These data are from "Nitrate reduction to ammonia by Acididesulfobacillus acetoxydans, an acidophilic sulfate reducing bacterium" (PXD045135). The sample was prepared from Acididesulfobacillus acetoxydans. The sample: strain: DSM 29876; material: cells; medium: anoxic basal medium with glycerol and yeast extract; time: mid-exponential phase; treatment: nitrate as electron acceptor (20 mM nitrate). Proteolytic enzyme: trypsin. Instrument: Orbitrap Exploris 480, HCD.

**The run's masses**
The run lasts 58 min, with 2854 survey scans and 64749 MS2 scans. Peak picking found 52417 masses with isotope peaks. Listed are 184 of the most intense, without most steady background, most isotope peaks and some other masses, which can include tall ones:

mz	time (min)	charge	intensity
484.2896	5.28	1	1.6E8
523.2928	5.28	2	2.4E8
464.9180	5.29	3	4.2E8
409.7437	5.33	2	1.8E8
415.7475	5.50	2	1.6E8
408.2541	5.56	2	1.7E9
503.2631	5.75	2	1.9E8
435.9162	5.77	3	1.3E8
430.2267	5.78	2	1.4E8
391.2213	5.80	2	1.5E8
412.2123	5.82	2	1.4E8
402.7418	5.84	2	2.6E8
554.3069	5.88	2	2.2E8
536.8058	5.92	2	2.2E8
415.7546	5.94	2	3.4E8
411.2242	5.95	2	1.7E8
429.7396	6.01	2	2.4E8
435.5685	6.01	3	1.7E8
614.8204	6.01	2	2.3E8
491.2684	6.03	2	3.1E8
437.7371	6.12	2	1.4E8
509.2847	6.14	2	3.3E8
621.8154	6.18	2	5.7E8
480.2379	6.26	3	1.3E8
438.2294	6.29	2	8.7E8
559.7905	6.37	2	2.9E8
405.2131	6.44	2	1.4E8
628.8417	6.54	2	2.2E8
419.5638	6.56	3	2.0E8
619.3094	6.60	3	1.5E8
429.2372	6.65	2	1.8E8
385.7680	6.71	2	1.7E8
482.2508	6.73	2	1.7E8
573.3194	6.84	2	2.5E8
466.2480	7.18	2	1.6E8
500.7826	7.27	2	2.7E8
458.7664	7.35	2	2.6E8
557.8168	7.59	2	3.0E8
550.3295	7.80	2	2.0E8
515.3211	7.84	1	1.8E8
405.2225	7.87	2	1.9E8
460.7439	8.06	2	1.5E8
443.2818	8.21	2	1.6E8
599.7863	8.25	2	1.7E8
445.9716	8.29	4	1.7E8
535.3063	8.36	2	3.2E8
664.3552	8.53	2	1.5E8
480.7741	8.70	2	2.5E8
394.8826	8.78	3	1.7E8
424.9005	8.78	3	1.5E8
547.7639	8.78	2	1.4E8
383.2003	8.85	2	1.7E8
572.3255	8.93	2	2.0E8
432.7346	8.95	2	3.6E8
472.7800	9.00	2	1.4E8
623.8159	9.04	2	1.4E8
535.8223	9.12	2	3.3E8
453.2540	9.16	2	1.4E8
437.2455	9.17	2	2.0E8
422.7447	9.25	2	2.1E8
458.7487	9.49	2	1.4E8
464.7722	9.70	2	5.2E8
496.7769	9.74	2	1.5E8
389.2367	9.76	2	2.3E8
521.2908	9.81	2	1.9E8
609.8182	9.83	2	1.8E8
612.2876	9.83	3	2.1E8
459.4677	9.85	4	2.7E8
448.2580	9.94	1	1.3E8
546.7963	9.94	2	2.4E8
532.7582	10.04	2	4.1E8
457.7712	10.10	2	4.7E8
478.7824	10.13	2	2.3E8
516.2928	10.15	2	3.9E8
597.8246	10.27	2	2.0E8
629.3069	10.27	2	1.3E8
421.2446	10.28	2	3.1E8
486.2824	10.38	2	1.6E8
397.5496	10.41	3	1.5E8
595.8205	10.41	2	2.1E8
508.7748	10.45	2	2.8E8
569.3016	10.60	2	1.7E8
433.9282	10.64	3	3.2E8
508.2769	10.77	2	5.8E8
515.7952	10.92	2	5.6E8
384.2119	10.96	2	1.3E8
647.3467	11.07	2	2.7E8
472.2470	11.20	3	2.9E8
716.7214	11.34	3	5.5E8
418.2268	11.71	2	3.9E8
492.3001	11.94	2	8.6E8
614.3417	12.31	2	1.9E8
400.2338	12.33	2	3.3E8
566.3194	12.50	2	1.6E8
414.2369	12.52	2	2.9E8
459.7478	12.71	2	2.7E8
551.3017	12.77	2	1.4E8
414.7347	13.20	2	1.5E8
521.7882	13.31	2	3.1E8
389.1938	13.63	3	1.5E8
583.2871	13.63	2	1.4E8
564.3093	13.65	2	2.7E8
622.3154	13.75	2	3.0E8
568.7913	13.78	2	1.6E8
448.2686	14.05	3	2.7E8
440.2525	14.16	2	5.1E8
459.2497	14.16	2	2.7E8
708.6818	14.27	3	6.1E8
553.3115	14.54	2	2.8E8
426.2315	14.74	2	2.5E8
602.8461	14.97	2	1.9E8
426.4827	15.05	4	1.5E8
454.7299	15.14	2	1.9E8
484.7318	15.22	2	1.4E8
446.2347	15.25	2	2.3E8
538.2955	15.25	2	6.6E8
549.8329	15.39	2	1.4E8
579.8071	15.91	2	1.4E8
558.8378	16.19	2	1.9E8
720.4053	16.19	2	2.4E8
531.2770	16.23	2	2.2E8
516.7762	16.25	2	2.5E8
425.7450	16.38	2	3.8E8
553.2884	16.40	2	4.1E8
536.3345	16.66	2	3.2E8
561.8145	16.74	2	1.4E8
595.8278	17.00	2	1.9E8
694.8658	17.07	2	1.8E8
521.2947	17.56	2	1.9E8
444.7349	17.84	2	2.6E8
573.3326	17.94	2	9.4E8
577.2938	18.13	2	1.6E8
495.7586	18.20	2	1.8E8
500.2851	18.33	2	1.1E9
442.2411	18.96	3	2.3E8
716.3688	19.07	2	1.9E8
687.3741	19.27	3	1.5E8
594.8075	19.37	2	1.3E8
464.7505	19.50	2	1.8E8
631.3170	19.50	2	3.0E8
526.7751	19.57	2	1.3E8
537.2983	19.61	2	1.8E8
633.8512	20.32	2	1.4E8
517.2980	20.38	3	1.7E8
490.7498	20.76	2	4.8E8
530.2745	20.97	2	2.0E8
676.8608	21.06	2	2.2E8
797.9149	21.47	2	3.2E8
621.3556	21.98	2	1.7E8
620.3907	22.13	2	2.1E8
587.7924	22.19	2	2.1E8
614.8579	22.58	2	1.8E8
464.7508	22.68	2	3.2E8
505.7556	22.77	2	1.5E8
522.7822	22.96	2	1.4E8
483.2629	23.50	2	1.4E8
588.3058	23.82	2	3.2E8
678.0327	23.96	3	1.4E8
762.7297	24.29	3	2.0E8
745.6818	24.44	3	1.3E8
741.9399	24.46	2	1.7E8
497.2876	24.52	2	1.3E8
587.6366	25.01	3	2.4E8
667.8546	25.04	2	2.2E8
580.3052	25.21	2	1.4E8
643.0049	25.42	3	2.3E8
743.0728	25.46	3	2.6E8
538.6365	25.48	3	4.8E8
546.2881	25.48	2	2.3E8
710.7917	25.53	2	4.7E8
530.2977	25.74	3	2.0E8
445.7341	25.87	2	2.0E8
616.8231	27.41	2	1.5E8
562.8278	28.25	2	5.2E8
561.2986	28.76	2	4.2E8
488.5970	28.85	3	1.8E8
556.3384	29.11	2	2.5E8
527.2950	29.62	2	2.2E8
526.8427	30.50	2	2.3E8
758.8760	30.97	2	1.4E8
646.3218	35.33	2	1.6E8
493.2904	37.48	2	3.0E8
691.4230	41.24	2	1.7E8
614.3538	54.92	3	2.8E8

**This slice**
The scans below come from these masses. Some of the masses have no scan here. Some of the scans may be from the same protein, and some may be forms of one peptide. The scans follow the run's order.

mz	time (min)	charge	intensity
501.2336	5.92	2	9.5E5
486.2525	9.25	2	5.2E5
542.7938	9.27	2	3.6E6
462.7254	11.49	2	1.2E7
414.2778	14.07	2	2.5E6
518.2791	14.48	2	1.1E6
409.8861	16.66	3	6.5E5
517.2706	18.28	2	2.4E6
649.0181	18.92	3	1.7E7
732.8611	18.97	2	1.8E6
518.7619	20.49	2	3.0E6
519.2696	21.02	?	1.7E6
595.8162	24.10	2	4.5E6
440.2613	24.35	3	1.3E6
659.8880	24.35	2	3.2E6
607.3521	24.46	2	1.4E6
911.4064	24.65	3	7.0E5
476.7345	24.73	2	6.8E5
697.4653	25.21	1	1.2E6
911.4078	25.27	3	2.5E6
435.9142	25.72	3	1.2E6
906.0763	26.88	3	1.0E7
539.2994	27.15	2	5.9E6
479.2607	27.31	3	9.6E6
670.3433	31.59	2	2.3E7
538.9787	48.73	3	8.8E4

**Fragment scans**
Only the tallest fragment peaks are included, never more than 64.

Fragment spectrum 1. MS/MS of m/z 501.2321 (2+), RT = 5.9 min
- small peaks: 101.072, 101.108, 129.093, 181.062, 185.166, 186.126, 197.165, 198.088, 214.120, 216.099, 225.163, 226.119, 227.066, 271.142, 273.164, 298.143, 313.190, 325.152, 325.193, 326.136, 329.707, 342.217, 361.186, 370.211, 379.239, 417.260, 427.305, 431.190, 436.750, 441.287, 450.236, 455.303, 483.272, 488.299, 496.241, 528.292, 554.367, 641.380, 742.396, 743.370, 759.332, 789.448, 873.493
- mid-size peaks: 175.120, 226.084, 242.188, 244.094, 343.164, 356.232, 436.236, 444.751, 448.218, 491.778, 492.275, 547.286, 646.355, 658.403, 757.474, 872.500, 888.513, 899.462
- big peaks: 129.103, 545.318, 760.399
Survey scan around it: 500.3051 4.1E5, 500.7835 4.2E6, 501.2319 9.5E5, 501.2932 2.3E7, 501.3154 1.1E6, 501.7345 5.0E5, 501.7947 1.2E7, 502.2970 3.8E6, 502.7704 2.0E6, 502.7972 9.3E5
Call: IEGDGEEPR, 90%
Protein: tRNA threonylcarbamoyladenosine biosynthesis protein TsaE (DEACI_0622, A0A8S0Y2E8)
Peak assignments:
y1: 175.12
y7: 759.33
Looks chimeric with: IKNVVSGER, 2+, precursor 501.30. Ions: b2 242.19, b3 356.23, y3 361.19, y4 448.22, y5 547.29, b5 554.37, y6 646.36, y7 760.40

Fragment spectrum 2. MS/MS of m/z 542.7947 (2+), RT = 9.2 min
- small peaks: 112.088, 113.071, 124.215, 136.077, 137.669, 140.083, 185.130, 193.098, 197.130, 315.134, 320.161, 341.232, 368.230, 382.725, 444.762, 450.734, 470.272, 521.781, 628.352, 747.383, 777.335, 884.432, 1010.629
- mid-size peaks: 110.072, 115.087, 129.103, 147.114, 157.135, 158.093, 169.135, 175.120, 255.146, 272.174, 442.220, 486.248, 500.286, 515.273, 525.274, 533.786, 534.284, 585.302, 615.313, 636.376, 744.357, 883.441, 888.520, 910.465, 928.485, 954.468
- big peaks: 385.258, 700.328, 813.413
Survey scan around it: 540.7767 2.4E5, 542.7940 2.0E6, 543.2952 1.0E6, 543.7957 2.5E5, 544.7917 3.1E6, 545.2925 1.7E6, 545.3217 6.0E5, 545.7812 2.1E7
Call: LAREDDLPR, 99%
Protein: Gcn5-related N-acetyltransferase (GNAT) domain protein (DEACI_1838, A0A8S0Y2U0)
Peak assignments:
b6: 700.33
y3: 385.26
b7: 813.41
y1: 175.12
y4: 500.29
b5: 585.30
y2-NH3: 255.15
precursor-NH3++: 534.28
y6: 744.36
y2: 272.17
precursor-H2O++: 533.79
y8-NH3: 954.47
y7-NH3: 883.44
a2: 157.14
b8: 910.47
y5: 615.31
y7-NH3++: 442.22
y8++: 486.25
y1-NH3: 158.09
Imm-R-NH3: 112.09
b2: 185.13
b3: 341.23
y3-NH3: 368.23
b4: 470.27
y7++: 450.73

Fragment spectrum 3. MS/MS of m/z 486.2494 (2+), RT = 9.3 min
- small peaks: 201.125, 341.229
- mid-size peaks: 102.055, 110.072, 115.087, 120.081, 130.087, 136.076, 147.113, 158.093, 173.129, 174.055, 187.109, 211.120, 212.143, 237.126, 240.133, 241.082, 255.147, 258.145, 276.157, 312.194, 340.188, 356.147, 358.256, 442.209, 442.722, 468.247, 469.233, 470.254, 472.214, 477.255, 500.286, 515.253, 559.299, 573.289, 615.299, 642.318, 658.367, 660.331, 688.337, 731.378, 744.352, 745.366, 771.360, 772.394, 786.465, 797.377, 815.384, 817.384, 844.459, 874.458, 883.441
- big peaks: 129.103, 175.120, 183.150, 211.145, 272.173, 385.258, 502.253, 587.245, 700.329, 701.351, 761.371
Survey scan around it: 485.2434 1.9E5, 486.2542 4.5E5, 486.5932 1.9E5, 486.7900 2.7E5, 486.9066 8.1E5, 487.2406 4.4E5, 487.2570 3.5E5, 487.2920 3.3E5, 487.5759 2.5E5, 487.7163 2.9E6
Relative to scan 2, the neutral mass is about 113.09 Da lighter. The two peak together, so the shorter may have broken off the longer in the ion source. Recurring here: that scan's y1, y2, y3, y4 and y6. Shifted by that mass: scan 2's b5 to 472.21 (b4 here), b6 to 587.25 (b5 here), b7 to 700.33 (b6 here), b8 to 797.38 (b7 here).
Call: AREDDLPR, 99%
Protein: Gcn5-related N-acetyltransferase (GNAT) domain protein (DEACI_1838, A0A8S0Y2U0)
Peak assignments:
b5: 587.25
y2: 272.17
y3: 385.26
y1: 175.12
b6: 700.33
y6: 744.35
y2-NH3: 255.15
y4: 500.29
b4: 472.21
b2-NH3: 211.12
Imm-E: 102.06
b7: 797.38
y1-NH3: 158.09
y7-NH3: 883.44

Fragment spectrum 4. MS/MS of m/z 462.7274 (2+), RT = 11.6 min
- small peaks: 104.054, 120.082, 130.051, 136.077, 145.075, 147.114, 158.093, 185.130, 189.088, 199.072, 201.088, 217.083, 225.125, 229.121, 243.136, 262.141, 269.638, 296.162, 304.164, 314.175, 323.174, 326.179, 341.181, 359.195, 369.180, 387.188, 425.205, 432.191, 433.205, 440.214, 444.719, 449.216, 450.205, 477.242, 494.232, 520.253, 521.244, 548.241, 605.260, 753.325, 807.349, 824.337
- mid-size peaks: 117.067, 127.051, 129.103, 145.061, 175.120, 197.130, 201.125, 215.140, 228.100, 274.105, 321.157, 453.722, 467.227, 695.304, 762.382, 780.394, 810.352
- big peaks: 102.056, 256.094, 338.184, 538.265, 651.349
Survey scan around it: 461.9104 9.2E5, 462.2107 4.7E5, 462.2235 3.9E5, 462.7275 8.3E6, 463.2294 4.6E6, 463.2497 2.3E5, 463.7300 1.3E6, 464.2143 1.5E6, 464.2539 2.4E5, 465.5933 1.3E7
Call: GSELAEYR, 99%
Protein: CoB--CoM heterodisulfide reductase 1 iron-sulfur subunit A (DEACI_0457, A0A8S0W1S7)
Peak assignments:
y4: 538.27
y5: 651.35
y2: 338.18
b3-H2O: 256.09
Imm-E: 102.06
y3: 467.23
y6: 780.39
b2-H2O: 127.05
b3: 274.11
b2: 145.06
a2: 117.07
y1: 175.12
y6-H2O: 762.38
EL-CO internal: 215.14
y2-NH3: 321.16
precursor-H2O++: 453.72
SE internal: 217.08
y3-H2O: 449.22
SE-H2O internal: 199.07
SE-CO internal: 189.09
y1-NH3: 158.09
AE internal: 201.09
Imm-Y: 136.08
EL internal: 243.14
y4-NH3: 521.24
y4++: 269.64
b4-H2O: 369.18
a4: 359.20
ELA-H2O internal: 296.16
y4-H2O: 520.25
y5++: 326.18
y3-NH3: 450.21
EL-H2O internal: 225.13
b4: 387.19
LA internal: 185.13
ELA internal: 314.18
b5-H2O: 440.21

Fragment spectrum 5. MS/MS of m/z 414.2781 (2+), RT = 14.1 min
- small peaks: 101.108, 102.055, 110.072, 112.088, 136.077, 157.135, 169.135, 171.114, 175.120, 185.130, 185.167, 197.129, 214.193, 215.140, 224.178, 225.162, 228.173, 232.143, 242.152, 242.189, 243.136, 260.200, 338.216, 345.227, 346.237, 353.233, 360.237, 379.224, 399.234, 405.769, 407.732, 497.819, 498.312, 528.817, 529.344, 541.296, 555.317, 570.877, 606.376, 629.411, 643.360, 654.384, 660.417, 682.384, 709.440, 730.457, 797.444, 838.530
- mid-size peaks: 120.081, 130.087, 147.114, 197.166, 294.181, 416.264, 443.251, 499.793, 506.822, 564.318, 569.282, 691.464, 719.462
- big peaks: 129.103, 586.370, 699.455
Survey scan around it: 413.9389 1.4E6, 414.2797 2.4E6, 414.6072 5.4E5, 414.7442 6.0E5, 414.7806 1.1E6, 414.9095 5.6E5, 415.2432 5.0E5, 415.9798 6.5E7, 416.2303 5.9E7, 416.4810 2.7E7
Call: KLGLALGR, 99%
Protein: tRNA threonylcarbamoyladenosine biosynthesis protein TsaE (DEACI_0622, A0A8S0Y2E8)
Peak assignments:
y6: 586.37
y7: 699.46
y4: 416.26
y1: 175.12
precursor-NH3++: 405.77
y5: 529.34
a1: 101.11
b2: 242.19
b2-H2O: 224.18
b2-NH3: 225.16
y4-NH3: 399.23
y3: 345.23
GLA internal: 242.15
Imm-R-NH3: 112.09
y2: 232.14
a2: 214.19

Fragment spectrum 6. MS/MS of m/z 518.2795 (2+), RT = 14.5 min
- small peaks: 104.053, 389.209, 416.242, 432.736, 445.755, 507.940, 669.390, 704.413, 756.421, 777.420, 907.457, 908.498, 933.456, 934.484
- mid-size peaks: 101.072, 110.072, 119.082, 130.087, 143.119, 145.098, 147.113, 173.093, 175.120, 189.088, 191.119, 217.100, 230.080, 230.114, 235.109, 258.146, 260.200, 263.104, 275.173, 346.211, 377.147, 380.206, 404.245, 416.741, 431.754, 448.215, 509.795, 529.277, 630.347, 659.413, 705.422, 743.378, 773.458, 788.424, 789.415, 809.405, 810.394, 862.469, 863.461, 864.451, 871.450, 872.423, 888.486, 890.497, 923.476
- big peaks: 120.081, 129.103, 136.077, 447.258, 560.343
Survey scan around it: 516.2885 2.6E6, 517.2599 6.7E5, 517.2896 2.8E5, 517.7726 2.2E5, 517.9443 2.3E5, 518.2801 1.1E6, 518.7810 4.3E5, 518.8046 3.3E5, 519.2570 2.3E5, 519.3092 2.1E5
Call: FDNVITAQK, 99%
Protein: CoB--CoM heterodisulfide reductase 1 iron-sulfur subunit A (DEACI_0457, A0A8S0W1S7)
Peak assignments:
Imm-F: 120.08
y5: 560.34
y1-H2O: 129.10
y4: 447.26
y7: 773.46
y8: 888.49
b2: 263.10
b3: 377.15
TA-CO internal: 145.10
y1: 147.11
a2: 235.11
b8-NH3: 872.42
y3: 346.21
y2-NH3: 258.15
y2: 275.17
y1-NH3: 130.09
y6: 659.41
Imm-Q: 101.07
TA internal: 173.09
DN internal: 230.08
y8-NH3: 871.45
b7-H2O: 743.38
y7-NH3: 756.42

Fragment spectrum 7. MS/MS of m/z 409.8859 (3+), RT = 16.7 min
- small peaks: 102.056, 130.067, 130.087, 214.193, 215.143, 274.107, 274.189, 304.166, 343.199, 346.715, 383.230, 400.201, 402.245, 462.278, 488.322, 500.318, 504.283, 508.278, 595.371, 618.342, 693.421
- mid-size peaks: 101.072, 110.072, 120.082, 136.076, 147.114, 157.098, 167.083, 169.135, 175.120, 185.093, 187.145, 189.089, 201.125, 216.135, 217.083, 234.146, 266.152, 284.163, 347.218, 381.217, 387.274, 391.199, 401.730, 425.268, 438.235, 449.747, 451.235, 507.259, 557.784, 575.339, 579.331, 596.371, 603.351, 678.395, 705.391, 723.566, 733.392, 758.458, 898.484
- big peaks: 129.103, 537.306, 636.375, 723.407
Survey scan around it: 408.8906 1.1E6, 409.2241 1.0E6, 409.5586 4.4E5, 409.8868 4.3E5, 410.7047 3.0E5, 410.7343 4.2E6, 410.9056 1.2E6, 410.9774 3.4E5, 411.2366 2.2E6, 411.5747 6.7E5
Call: LTDGYVKFER, 99%
Protein: Large ribosomal subunit protein bL27 (rpmA, A0A8S0WDP5)
Peak assignments:
y4: 579.33
y1: 175.12
Imm-Y: 136.08
Imm-F: 120.08
y8++: 507.26
y7++: 449.75
y9++: 557.78
y5: 678.40
y3: 451.24
y7: 898.48
a2: 187.15
y2: 304.17
TDG internal: 274.11
VKFE internal: 504.28
Imm-E: 102.06
b2: 215.14

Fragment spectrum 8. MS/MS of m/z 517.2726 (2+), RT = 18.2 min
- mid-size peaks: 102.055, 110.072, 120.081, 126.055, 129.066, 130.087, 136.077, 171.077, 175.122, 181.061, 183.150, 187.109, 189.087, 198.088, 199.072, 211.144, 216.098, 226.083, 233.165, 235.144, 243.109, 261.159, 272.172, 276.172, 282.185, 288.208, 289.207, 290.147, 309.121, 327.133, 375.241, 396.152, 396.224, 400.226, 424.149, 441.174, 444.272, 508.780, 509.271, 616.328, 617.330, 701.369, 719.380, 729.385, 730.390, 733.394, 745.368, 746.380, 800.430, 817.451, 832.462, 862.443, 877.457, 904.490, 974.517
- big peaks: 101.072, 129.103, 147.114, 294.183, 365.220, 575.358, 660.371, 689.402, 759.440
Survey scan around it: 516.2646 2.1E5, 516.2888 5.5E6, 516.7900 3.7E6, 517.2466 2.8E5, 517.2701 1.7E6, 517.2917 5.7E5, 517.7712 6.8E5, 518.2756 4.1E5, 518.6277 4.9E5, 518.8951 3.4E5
Call: ESQNPLAFK, 99%
Protein: Xylose isomerase (xylA, A0A8S0W9H5)
Peak assignments:
y1-H2O: 129.10
y5: 575.36
y3: 365.22
Imm-Q: 101.07
y6: 689.40
y2: 294.18
y1: 147.11
y1-NH3: 130.09
Imm-F: 120.08
y2-H2O: 276.17
b2-H2O: 199.07
a1: 102.06
b3-H2O: 327.13
y7-NH3: 800.43
b4-H2O: 441.17
PLA internal: 282.19
a2: 189.09
NPLA internal: 396.22
y8: 904.49

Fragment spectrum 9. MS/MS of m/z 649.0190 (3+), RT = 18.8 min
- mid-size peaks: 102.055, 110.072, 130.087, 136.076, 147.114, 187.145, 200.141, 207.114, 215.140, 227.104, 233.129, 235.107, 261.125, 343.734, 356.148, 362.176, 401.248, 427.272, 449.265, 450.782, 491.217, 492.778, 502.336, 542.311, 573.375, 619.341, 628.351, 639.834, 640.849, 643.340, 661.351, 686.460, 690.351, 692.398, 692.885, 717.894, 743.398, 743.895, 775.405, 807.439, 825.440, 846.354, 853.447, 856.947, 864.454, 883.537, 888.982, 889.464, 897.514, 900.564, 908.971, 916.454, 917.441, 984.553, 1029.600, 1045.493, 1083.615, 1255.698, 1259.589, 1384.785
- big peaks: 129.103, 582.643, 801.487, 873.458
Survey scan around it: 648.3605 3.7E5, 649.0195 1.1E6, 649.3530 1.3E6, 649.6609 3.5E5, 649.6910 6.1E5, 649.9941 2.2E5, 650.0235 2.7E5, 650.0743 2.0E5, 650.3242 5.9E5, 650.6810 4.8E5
Call: KAPYTEPEEVDIANKIK, 99%
Protein: CoB--CoM heterodisulfide reductase 1 iron-sulfur subunit A (DEACI_0457, A0A8S0W1S7)
Peak assignments:
y1-H2O: 129.10
y15++: 873.46
y7: 801.49
y15+++: 582.64
y11: 1255.70
b6: 690.35
y11++: 628.35
y5: 573.38
PYTE internal: 491.22
b9: 1045.49
b8: 916.45
y6: 686.46
Imm-E: 102.06
y8: 900.56
b2: 200.14
Imm-Y: 136.08
EP internal: 227.10
y9: 1029.60
y1: 147.11
PY-CO internal: 233.13
precursor-NH3+++: 643.34
PY internal: 261.13
y8-NH3: 883.54
y16++: 908.97
EPE internal: 356.15
b11: 1259.59
y4: 502.34
y6++: 343.73
y13++ isotope: 743.90
y1-NH3: 130.09
y8++: 450.78
y11-H2O++: 619.34
PYT internal: 362.18
y15-H2O++: 864.45
IANK internal: 427.27
y13++: 743.40
y7++: 401.25

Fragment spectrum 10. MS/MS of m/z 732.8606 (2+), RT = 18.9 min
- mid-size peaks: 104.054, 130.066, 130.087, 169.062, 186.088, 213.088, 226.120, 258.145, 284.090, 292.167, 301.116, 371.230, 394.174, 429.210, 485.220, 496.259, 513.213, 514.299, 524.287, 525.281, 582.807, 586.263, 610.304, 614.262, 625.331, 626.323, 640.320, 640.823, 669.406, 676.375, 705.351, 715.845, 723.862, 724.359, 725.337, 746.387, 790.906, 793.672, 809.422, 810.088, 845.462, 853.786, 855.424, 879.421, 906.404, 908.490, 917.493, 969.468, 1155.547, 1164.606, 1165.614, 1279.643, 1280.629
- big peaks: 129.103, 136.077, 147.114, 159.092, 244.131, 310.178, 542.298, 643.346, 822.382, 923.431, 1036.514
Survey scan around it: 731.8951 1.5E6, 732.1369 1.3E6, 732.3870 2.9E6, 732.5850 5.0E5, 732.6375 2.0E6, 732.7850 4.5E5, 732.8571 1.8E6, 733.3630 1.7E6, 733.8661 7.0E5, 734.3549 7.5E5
Call: GQDKITPDNWYK, 99%
Protein: Molybdate/tungstate-binding protein WtpA (DEACI_1418, A0A8S0X4U6)
Peak assignments:
y7: 923.43
y6: 822.38
y1-H2O: 129.10
b5: 542.30
y8: 1036.51
DK internal: 244.13
Imm-W: 159.09
y2: 310.18
b6: 643.35
y1: 147.11
Imm-Y: 136.08
b2: 186.09
y4: 610.30
b9: 969.47
b5-H2O: 524.29
b4: 429.21
y10: 1279.64
b3: 301.12
precursor-NH3++: 724.36
y1-NH3: 130.09
b3-NH3: 284.09
b2-NH3: 169.06
b10: 1155.55
y9++: 582.81
y10++ isotope: 640.82
y3: 496.26
PDNW internal: 513.21
b8: 855.42
y5: 725.34
y9 isotope: 1165.61
a5: 514.30
precursor-H2O++: 723.86
b6-H2O: 625.33
y9: 1164.61
y10++: 640.32
y7-NH3: 906.40
b6-NH3: 626.32
y2-H2O: 292.17
PD internal: 213.09
Looks chimeric with: SGIIMPDTAKEKPQEGEVVAVGPGKMEK, 4+, precursor 732.14. Ions: b3 258.15, b4 371.23, y7 746.39, y8 845.46

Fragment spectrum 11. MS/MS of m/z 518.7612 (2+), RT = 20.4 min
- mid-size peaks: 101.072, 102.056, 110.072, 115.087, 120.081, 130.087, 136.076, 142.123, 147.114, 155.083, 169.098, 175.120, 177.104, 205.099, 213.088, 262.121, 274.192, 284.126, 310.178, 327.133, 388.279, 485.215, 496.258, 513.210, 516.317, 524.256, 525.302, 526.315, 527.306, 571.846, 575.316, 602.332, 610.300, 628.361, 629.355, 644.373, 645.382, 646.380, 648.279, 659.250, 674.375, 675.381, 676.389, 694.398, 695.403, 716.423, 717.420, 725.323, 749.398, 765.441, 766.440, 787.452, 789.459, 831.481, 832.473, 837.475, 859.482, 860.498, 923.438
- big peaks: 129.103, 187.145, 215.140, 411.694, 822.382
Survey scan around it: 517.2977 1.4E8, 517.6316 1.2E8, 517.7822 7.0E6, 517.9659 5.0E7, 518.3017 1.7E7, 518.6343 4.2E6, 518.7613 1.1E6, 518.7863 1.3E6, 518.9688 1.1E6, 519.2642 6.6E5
Against scan 10, this peptide measures about 428.20 Da lighter. Recurring here: scan 10's y1, y2, y3, y4, y5, y6 and y7. Shifted by that mass: that scan's b6 to 215.14 (b2 here).
Call: ITPDNWYK, 99%
Protein: Molybdate/tungstate-binding protein WtpA (DEACI_1418, A0A8S0X4U6)
Peak assignments:
y6: 822.38
a2: 187.15
y1-H2O: 129.10
y6++: 411.69
b2: 215.14
y5: 725.32
y4: 610.30
y1: 147.11
PDN internal: 327.13
Imm-Y: 136.08
PDNW internal: 513.21
y7: 923.44
y3: 496.26
y2: 310.18
y1-NH3: 130.09

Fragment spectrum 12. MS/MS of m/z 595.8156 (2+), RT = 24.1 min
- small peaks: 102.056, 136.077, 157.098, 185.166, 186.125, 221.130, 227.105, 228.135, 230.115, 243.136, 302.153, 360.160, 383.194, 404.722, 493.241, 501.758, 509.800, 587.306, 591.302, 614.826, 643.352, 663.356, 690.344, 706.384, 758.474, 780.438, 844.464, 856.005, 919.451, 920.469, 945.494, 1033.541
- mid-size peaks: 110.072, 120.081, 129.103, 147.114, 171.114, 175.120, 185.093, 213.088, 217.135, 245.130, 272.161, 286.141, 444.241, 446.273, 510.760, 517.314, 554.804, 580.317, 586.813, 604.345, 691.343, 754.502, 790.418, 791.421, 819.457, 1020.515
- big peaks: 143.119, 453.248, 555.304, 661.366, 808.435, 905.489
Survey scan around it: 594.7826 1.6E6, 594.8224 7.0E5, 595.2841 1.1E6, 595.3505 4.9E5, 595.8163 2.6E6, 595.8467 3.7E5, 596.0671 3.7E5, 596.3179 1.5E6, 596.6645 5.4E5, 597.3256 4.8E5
Call: GIDPFGSATVAR, 99%
Protein: Xylose isomerase (xylA, A0A8S0W9H5)
Peak assignments:
y7: 661.37
y9: 905.49
y9++: 453.25
y8: 808.44
a2: 143.12
b2: 171.11
Imm-F: 120.08
PF-CO internal: 217.14
y6: 604.35
y10: 1020.52
y5: 517.31
b3: 286.14
DP-CO internal: 185.09
PF internal: 245.13
y1: 175.12
DP internal: 213.09
y10++: 510.76
y4: 446.27
ATV internal: 272.16
precursor-H2O++: 586.81
y8-H2O: 790.42
y9-H2O++: 444.24
DPF internal: 360.16
precursor-NH3++: 587.31
y7-H2O: 643.35
y8++: 404.72
y10-H2O++: 501.76
b4: 383.19
PFG internal: 302.15

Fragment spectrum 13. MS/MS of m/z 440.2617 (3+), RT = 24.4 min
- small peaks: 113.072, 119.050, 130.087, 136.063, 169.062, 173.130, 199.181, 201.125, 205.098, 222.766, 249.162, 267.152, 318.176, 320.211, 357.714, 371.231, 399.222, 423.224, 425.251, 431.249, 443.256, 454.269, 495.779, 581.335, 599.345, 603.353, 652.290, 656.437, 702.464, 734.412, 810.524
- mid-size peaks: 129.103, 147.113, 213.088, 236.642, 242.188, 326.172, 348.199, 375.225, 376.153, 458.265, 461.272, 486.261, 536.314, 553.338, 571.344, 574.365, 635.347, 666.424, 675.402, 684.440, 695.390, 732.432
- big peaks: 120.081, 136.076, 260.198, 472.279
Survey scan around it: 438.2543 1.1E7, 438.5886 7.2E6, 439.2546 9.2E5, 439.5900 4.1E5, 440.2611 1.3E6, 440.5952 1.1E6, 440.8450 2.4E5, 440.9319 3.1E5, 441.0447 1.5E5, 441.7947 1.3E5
Call: IKELSLYPDLK, 99%
Protein: CoB--CoM heterodisulfide reductase 1 iron-sulfur subunit A (DEACI_0457, A0A8S0W1S7)
Peak assignments:
Imm-Y: 136.08
y4: 472.28
y2: 260.20
y1-H2O: 129.10
b5: 571.34
PD internal: 213.09
y1: 147.11
y5: 635.35
y4++: 236.64
b6: 684.44
PDL internal: 326.17
y3: 375.23
b2: 242.19
YPD internal: 376.15
b5-H2O: 553.34
b6-H2O: 666.42
KELS internal: 458.27
y1-NH3: 130.09
a6: 656.44
LS internal: 201.13
y4-H2O: 454.27
y5++: 318.18
LS-CO internal: 173.13
b3: 371.23
y10++: 603.35

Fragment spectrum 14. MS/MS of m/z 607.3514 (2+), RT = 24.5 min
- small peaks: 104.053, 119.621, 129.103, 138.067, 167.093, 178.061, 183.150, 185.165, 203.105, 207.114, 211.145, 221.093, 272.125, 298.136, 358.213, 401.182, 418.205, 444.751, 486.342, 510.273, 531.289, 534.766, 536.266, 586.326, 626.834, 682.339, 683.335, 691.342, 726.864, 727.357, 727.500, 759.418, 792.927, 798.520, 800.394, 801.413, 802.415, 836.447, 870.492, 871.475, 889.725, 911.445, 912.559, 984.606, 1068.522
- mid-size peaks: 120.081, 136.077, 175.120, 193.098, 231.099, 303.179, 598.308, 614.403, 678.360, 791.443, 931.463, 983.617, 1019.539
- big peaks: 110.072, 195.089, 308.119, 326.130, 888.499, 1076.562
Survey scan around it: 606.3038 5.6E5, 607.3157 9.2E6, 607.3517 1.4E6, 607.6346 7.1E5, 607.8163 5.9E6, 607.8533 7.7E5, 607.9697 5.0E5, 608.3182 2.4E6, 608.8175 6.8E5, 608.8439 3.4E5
Call: TEANALQVIVR, 90%
Protein: Gcn5-related N-acetyltransferase (GNAT) domain protein (DEACI_1838, A0A8S0Y2U0)
Peak assignments:
y1: 175.12
y9: 983.62
b2: 231.10
y5: 614.40
a2: 203.11
y8: 912.56
y7: 798.52
y4: 486.34
Looks chimeric with: HGMPLFLDGAR, 2+, precursor 607.31. Ions: b2 195.09, y3 303.18, b3 326.13, y4 418.21, y5 531.29, b5 536.27, y6 678.36, b6 683.34, y7 791.44, y8 888.50, b8 911.45, y9 1019.54, y10 1076.56

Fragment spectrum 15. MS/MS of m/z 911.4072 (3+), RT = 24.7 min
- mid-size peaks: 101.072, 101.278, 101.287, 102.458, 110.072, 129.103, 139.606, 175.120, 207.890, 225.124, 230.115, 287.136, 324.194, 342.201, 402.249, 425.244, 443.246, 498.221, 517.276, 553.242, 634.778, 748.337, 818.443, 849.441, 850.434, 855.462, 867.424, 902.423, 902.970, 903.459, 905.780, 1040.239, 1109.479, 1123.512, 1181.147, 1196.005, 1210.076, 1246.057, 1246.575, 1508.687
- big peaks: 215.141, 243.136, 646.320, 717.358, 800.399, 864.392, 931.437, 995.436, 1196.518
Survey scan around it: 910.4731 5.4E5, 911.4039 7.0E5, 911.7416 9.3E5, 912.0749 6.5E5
Call: ELVTWTHPANDEDTQMM(ox)AEDNLR, 98%
Protein: CoB--CoM heterodisulfide reductase 1 iron-sulfur subunit A (DEACI_0457, A0A8S0W1S7)
Peak assignments:
y6: 717.36
y7: 864.39
y8: 995.44
a2: 215.14
b2: 243.14
y5: 646.32
y8-CH4SO: 931.44
y7-CH4SO: 800.40
y1: 175.12
TQ internal: 230.12
b4-H2O: 425.24
y4: 517.28
b13: 1508.69
Imm-H: 110.07
y20++: 1196.01
y8++: 498.22
b2-H2O: 225.12
y3: 402.25
Imm-Q: 101.07
b3-H2O: 324.19
b3: 342.20
y9-H2O++: 553.24
b7-H2O: 849.44

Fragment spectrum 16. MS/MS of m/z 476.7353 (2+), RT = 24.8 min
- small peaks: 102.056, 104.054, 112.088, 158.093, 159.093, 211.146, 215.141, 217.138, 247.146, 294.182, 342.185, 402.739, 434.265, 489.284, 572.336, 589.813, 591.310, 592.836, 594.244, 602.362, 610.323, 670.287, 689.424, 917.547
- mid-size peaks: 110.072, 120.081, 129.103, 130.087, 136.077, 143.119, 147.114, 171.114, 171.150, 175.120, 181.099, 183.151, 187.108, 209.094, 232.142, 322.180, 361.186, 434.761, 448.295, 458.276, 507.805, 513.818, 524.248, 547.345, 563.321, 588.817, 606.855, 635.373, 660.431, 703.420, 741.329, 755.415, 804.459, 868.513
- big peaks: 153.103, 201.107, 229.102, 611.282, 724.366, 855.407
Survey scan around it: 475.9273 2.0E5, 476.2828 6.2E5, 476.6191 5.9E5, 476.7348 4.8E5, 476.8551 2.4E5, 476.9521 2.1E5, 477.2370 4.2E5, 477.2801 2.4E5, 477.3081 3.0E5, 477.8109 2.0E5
Call: PMISYEGR, 99%
Protein: Xylose isomerase (xylA, A0A8S0W9H5)
Peak assignments:
y6: 724.37
y5: 611.28
y7: 855.41
a2: 201.11
b2: 229.10
y2: 232.14
y1: 175.12
y4: 524.25
Imm-Y: 136.08
y3: 361.19
Imm-E: 102.06
b3: 342.19
y1-NH3: 158.09
Imm-R-NH3: 112.09
Imm-M: 104.05

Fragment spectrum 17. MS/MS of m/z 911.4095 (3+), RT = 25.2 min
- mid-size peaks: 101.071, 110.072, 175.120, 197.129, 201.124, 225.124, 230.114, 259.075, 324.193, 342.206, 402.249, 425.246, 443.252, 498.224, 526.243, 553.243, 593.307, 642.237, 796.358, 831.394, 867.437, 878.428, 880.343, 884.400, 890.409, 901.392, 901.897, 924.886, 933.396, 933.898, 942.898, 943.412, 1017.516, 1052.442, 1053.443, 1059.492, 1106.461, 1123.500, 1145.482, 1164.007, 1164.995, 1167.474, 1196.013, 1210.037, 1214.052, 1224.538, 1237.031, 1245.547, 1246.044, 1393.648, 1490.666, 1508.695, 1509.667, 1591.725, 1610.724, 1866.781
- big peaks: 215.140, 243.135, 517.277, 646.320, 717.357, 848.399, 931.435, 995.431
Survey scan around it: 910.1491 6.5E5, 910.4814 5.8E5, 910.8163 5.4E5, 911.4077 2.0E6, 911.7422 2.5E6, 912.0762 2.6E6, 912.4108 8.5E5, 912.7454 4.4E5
The same precursor as scan 15. A modification may sit on another residue here, which would move the fragments between the two sites. The peaks in common include scan 15's y1, y3, y4, y5, y6, y8, y8++ and y20++.
Call: ELVTWTHPANDEDTQM(ox)MAEDNLR, 98%
Protein: CoB--CoM heterodisulfide reductase 1 iron-sulfur subunit A (DEACI_0457, A0A8S0W1S7)
Peak assignments:
y6: 717.36
y7: 848.40
a2: 215.14
b2: 243.14
y5: 646.32
y8: 995.43
y4: 517.28
y8-CH4SO: 931.44
y3: 402.25
y20++: 1196.01
b16-H2O++: 933.90
y21++ isotope: 1246.04
y9-H2O++: 553.24
y1: 175.12
b3: 342.21
b4-H2O: 425.25
y9: 1123.50
b13: 1508.70
Imm-H: 110.07
b7: 867.44
y21++: 1245.55
y16-CH4SO++ isotope: 901.90
VT internal: 201.12
y16++: 933.40
y20-CH4SO++: 1164.01
y19++: 1145.48
b14-H2O++: 796.36
b12: 1393.65
Imm-Q: 101.07
b4: 443.25
y9-NH3: 1106.46
b3-H2O: 324.19
TQ internal: 230.11
b2-H2O: 225.12
y16-NH3++: 924.89
y8++: 498.22
PANDED internal: 642.24
y9-CH4SO: 1059.49
TWTH internal: 526.24
b16-H2O: 1866.78
b13-H2O: 1490.67
y10: 1224.54
y18++: 1052.44
y21-NH3++: 1237.03
y16-CH4SO++: 901.39
b9-H2O: 1017.52
b14-H2O: 1591.73

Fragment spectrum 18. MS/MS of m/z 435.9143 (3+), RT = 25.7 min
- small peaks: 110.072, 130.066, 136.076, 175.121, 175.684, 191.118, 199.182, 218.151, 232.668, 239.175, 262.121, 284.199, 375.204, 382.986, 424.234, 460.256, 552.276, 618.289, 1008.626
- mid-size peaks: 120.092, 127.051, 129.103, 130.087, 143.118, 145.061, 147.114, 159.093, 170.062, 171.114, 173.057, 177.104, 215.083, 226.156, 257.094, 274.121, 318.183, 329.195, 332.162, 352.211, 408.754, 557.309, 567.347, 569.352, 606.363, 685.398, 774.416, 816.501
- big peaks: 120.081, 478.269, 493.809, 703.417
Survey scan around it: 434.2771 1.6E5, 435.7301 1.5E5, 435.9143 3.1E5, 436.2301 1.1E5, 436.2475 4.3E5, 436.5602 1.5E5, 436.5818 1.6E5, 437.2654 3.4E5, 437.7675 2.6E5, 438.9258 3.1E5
Call: DGFGLLPKPYAK, 99%
Protein: Molybdate/tungstate-binding protein WtpA (DEACI_1418, A0A8S0X4U6)
Peak assignments:
Imm-F: 120.08
y6: 703.42
y4: 478.27
y9++: 493.81
y6++: 352.21
y1-H2O: 129.10
y7++: 408.75
a2: 145.06
GL internal: 171.11
GL-CO internal: 143.12
PK internal: 226.16
b2: 173.06
y1: 147.11
y7: 816.50
y1-NH3: 130.09
PKPYA internal: 557.31
PYA internal: 332.16
FGL internal: 318.18
y5: 606.36
y10++: 567.35
GFGL internal: 375.20
Imm-Y: 136.08
y2: 218.15
GFG internal: 262.12
y4-H2O: 460.26
GLL internal: 284.20

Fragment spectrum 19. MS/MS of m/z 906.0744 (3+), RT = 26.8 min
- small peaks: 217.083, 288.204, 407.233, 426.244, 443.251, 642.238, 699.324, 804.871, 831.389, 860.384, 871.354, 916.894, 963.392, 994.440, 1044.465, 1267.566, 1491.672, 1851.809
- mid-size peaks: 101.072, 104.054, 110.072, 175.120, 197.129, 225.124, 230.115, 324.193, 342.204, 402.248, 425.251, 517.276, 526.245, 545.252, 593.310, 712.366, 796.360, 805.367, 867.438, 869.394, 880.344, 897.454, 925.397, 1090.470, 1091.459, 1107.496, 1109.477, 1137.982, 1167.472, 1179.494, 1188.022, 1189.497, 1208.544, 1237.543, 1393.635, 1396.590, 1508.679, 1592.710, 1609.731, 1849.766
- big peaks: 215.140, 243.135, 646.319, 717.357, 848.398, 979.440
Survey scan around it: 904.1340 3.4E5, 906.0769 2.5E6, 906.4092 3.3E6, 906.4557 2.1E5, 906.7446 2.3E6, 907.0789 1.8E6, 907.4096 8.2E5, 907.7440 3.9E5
Relative to scan 15, this peptide measures about 16.00 Da lighter. Shared peaks include scan 15's b2, b3, b13, y1, y3, y4, y5 and y6. Shifted by that mass, divided by the ion's charge: that scan's y7 to 848.40, y8 to 979.44, y20++ to 1188.02.
Call: ELVTWTHPANDEDTQMMAEDNLR, 99%
Protein: CoB--CoM heterodisulfide reductase 1 iron-sulfur subunit A (DEACI_0457, A0A8S0W1S7)
Peak assignments:
y7: 848.40
y6: 717.36
y8: 979.44
b2: 243.14
a2: 215.14
y5: 646.32
y4: 517.28
y3: 402.25
y9: 1107.50
y20++: 1188.02
Imm-Q: 101.07
b14-H2O++: 796.36
y1: 175.12
b3: 342.20
y21++: 1237.54
TQ internal: 230.12
y9-NH3: 1090.47
Imm-M: 104.05
y10: 1208.54
b14++: 805.37
y9-H2O++: 545.25
y16: 1849.77
b13: 1508.68
y16++: 925.40
TWTH internal: 526.25
Imm-H: 110.07
b2-H2O: 225.12
b15++: 869.39
b3-H2O: 324.19
y20-NH3++: 1179.49
b12: 1393.64
b14: 1609.73
b7: 867.44
b19-H2O++: 1091.46
b6-H2O: 712.37
b14-NH3: 1592.71
PANDED internal: 642.24
b16-NH3: 1851.81
b15-H2O++: 860.38
b4: 443.25
y2: 288.20
DT internal: 217.08

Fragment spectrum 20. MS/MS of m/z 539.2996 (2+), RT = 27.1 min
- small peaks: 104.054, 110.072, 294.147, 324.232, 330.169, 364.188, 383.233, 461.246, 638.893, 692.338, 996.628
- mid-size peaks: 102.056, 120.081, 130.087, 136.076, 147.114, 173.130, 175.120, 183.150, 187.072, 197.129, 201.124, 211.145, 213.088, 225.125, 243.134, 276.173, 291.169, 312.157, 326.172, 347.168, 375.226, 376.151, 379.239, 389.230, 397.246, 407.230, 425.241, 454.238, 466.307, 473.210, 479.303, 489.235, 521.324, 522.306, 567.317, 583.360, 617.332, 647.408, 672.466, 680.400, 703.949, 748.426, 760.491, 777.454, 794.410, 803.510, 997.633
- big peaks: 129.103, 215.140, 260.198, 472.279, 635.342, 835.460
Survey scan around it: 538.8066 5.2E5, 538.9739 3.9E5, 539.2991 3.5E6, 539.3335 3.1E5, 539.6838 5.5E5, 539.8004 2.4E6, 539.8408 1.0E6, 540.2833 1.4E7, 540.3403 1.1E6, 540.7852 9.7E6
Against scan 13, this peptide measures about 241.18 Da lighter. Recurring here: that scan's y1, y2, y3, y4 and y5. Moved by the same mass: scan 13's b5 to 330.17 (b3 here).
Call: ELSLYPDLK, 99%
Protein: CoB--CoM heterodisulfide reductase 1 iron-sulfur subunit A (DEACI_0457, A0A8S0W1S7)
Peak assignments:
y4: 472.28
y5: 635.34
a2: 215.14
y7: 835.46
y1-H2O: 129.10
y2: 260.20
LS-CO internal: 173.13
Imm-Y: 136.08
y1: 147.11
b3-H2O: 312.16
y6: 748.43
b2: 243.13
LS internal: 201.12
PDL internal: 326.17
b4-H2O: 425.24
PD internal: 213.09
b2-H2O: 225.13
y5-H2O: 617.33
YPD internal: 376.15
LYPD internal: 489.24
y3: 375.23
y1-NH3: 130.09
a1: 102.06
b3: 330.17
SLY internal: 364.19

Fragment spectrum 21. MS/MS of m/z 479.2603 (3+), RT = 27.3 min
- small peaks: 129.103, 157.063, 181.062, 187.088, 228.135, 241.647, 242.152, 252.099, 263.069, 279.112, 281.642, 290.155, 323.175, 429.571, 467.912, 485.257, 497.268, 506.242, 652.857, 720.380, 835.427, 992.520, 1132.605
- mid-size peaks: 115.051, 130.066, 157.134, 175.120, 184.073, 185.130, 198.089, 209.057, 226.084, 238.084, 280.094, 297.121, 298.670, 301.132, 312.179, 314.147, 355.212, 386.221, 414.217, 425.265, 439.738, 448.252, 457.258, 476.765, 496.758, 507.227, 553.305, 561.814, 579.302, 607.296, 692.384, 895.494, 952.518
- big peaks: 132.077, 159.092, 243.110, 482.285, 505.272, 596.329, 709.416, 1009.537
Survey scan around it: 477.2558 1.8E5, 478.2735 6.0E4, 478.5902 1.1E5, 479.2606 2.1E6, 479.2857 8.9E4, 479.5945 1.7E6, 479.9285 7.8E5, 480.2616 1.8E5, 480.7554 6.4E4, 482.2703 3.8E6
Call: NQALGGWLNGLHR, 99%
Protein: CoB--CoM heterodisulfide reductase 1 iron-sulfur subunit A (DEACI_0457, A0A8S0W1S7)
Peak assignments:
y5: 596.33
y6: 709.42
y9++: 505.27
y4: 482.29
b2: 243.11
Imm-W: 159.09
y9: 1009.54
y10++: 561.81
b2-NH3: 226.08
y2: 312.18
AL-CO internal: 157.13
y1: 175.12
b3: 314.15
y5-NH3: 579.30
GGW internal: 301.13
y8++: 476.77
y9-NH3++: 496.76
GG internal: 115.05
AL internal: 185.13
b3-NH3: 297.12
y7++: 448.25
y6-NH3: 692.38
y3: 425.27
y5++: 298.67
y8: 952.52
y10-NH3++: 553.31
WLN internal: 414.22
y6++: 355.21
y7-NH3++: 439.74
y7: 895.49
ALG internal: 242.15
y9-NH3: 992.52
y5-NH3++: 290.16
LN internal: 228.14
y4++: 241.65

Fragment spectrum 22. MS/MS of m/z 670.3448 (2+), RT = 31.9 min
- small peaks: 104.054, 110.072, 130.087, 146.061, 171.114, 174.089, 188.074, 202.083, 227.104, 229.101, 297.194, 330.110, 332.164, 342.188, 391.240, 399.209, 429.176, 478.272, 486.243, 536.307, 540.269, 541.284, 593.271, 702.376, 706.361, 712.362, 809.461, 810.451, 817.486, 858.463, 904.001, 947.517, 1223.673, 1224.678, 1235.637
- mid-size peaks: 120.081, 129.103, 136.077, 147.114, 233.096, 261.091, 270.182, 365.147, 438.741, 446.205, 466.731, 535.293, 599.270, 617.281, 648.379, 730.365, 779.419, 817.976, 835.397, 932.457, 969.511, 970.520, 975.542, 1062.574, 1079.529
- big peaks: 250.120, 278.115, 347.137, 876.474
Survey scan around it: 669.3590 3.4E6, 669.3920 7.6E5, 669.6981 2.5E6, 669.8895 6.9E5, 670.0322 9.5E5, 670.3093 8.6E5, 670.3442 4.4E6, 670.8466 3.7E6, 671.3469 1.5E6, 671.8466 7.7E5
Call: NYSVPMIGSMIK, 99%
Protein: CoB--CoM heterodisulfide reductase 1 iron-sulfur subunit A (DEACI_0457, A0A8S0W1S7)
Peak assignments:
y8: 876.47
b3-H2O: 347.14
a2: 250.12
b2: 278.12
y10: 1062.57
b2-NH3: 261.09
Imm-Y: 136.08
y1-H2O: 129.10
y5: 535.29
y9: 975.54
b3: 365.15
y6: 648.38
PMIGSM internal: 617.28
y8++: 438.74
b4-H2O: 446.21
y1: 147.11
y7: 779.42
PM internal: 229.10
IG internal: 171.11
y4: 478.27
Imm-M: 104.05
y8-H2O: 858.46
PMIGS internal: 486.24
SMI internal: 332.16
PMI internal: 342.19
y3: 391.24
PMIG internal: 399.21
y1-NH3: 130.09
Looks chimeric with: MEFPELTEMGR, 2+, precursor 670.31. Ions: y5 593.27, y6 706.36, y7 835.40, y8 932.46, y9 1079.53

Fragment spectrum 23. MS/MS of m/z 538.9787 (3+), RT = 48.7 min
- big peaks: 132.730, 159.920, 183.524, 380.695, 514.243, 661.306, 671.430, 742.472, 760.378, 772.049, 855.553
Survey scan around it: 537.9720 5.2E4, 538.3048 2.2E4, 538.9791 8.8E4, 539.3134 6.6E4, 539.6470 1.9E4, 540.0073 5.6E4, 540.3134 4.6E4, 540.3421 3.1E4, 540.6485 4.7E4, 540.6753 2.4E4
Call: RGDGQFVLAGNIIVR, 90%
Protein: Large ribosomal subunit protein bL27 (rpmA, A0A8S0WDP5)
Peak assignments:
b6: 661.31
y6: 671.43
y8: 855.55
b7: 760.38
y7: 742.47
b5: 514.24
b7++: 380.70

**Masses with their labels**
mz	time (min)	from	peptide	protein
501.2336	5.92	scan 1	IEGDGEEPR	tRNA threonylcarbamoyladenosine biosynthesis protein TsaE (A0A8S0Y2E8)
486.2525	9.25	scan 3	AREDDLPR	Gcn5-related N-acetyltransferase (GNAT) domain protein (A0A8S0Y2U0)
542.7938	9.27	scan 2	LAREDDLPR	Gcn5-related N-acetyltransferase (GNAT) domain protein (A0A8S0Y2U0)
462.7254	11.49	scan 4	GSELAEYR	CoB--CoM heterodisulfide reductase 1 iron-sulfur subunit A (A0A8S0W1S7)
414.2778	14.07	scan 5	KLGLALGR	tRNA threonylcarbamoyladenosine biosynthesis protein TsaE (A0A8S0Y2E8)
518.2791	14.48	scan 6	FDNVITAQK	CoB--CoM heterodisulfide reductase 1 iron-sulfur subunit A (A0A8S0W1S7)
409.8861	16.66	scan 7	LTDGYVKFER	rpmA
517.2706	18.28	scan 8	ESQNPLAFK	xylA
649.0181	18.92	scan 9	KAPYTEPEEVDIANKIK	CoB--CoM heterodisulfide reductase 1 iron-sulfur subunit A (A0A8S0W1S7)
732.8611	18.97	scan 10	GQDKITPDNWYK	Molybdate/tungstate-binding protein WtpA (A0A8S0X4U6)
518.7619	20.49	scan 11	ITPDNWYK	Molybdate/tungstate-binding protein WtpA (A0A8S0X4U6)
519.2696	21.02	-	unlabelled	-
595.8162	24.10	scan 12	GIDPFGSATVAR	xylA
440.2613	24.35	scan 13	IKELSLYPDLK	CoB--CoM heterodisulfide reductase 1 iron-sulfur subunit A (A0A8S0W1S7)
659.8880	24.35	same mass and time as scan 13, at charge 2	IKELSLYPDLK	CoB--CoM heterodisulfide reductase 1 iron-sulfur subunit A (A0A8S0W1S7)
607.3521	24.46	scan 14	TEANALQVIVR	Gcn5-related N-acetyltransferase (GNAT) domain protein (A0A8S0Y2U0)
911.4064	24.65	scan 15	ELVTWTHPANDEDTQMM(ox)AEDNLR	CoB--CoM heterodisulfide reductase 1 iron-sulfur subunit A (A0A8S0W1S7)
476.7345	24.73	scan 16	PMISYEGR	xylA
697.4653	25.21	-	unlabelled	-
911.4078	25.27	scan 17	ELVTWTHPANDEDTQM(ox)MAEDNLR	CoB--CoM heterodisulfide reductase 1 iron-sulfur subunit A (A0A8S0W1S7)
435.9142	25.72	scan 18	DGFGLLPKPYAK	Molybdate/tungstate-binding protein WtpA (A0A8S0X4U6)
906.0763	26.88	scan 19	ELVTWTHPANDEDTQMMAEDNLR	CoB--CoM heterodisulfide reductase 1 iron-sulfur subunit A (A0A8S0W1S7)
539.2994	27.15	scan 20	ELSLYPDLK	CoB--CoM heterodisulfide reductase 1 iron-sulfur subunit A (A0A8S0W1S7)
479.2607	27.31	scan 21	NQALGGWLNGLHR	CoB--CoM heterodisulfide reductase 1 iron-sulfur subunit A (A0A8S0W1S7)
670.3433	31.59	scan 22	NYSVPMIGSMIK	CoB--CoM heterodisulfide reductase 1 iron-sulfur subunit A (A0A8S0W1S7)
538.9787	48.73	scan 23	RGDGQFVLAGNIIVR	rpmA

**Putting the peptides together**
- Scans 1 and 5: 2 peptides of tRNA threonylcarbamoyladenosine biosynthesis protein TsaE (DEACI_0622, A0A8S0Y2E8). These scans cover residues 15-22 and 181-189 of its 217 residues.
- Scans 2, 3 and 14: 3 peptides of Gcn5-related N-acetyltransferase (GNAT) domain protein (DEACI_1838, A0A8S0Y2U0). These scans cover residues 5-24 of its 177 residues.
- Scans 4, 6, 9, 13, 15, 17, 19, 20, 21 and 22: 8 peptides of CoB--CoM heterodisulfide reductase 1 iron-sulfur subunit A (DEACI_0457, A0A8S0W1S7). These scans cover residues 93-115, 168-180, 185-210, 267-275, 581-592 and 678-685 of its 738 residues.
- Scans 7 and 23: 2 peptides of Large ribosomal subunit protein bL27 (rpmA, A0A8S0WDP5). These scans cover residues 33-47 and 70-79 of its 99 residues.
- Scans 8, 12 and 16: 3 peptides of Xylose isomerase (xylA, A0A8S0W9H5). These scans cover residues 9-25 and 56-67 of its 439 residues.
- Scans 10, 11 and 18: 3 peptides of Molybdate/tungstate-binding protein WtpA (DEACI_1418, A0A8S0X4U6). These scans cover residues 157-168 and 323-334 of its 352 residues.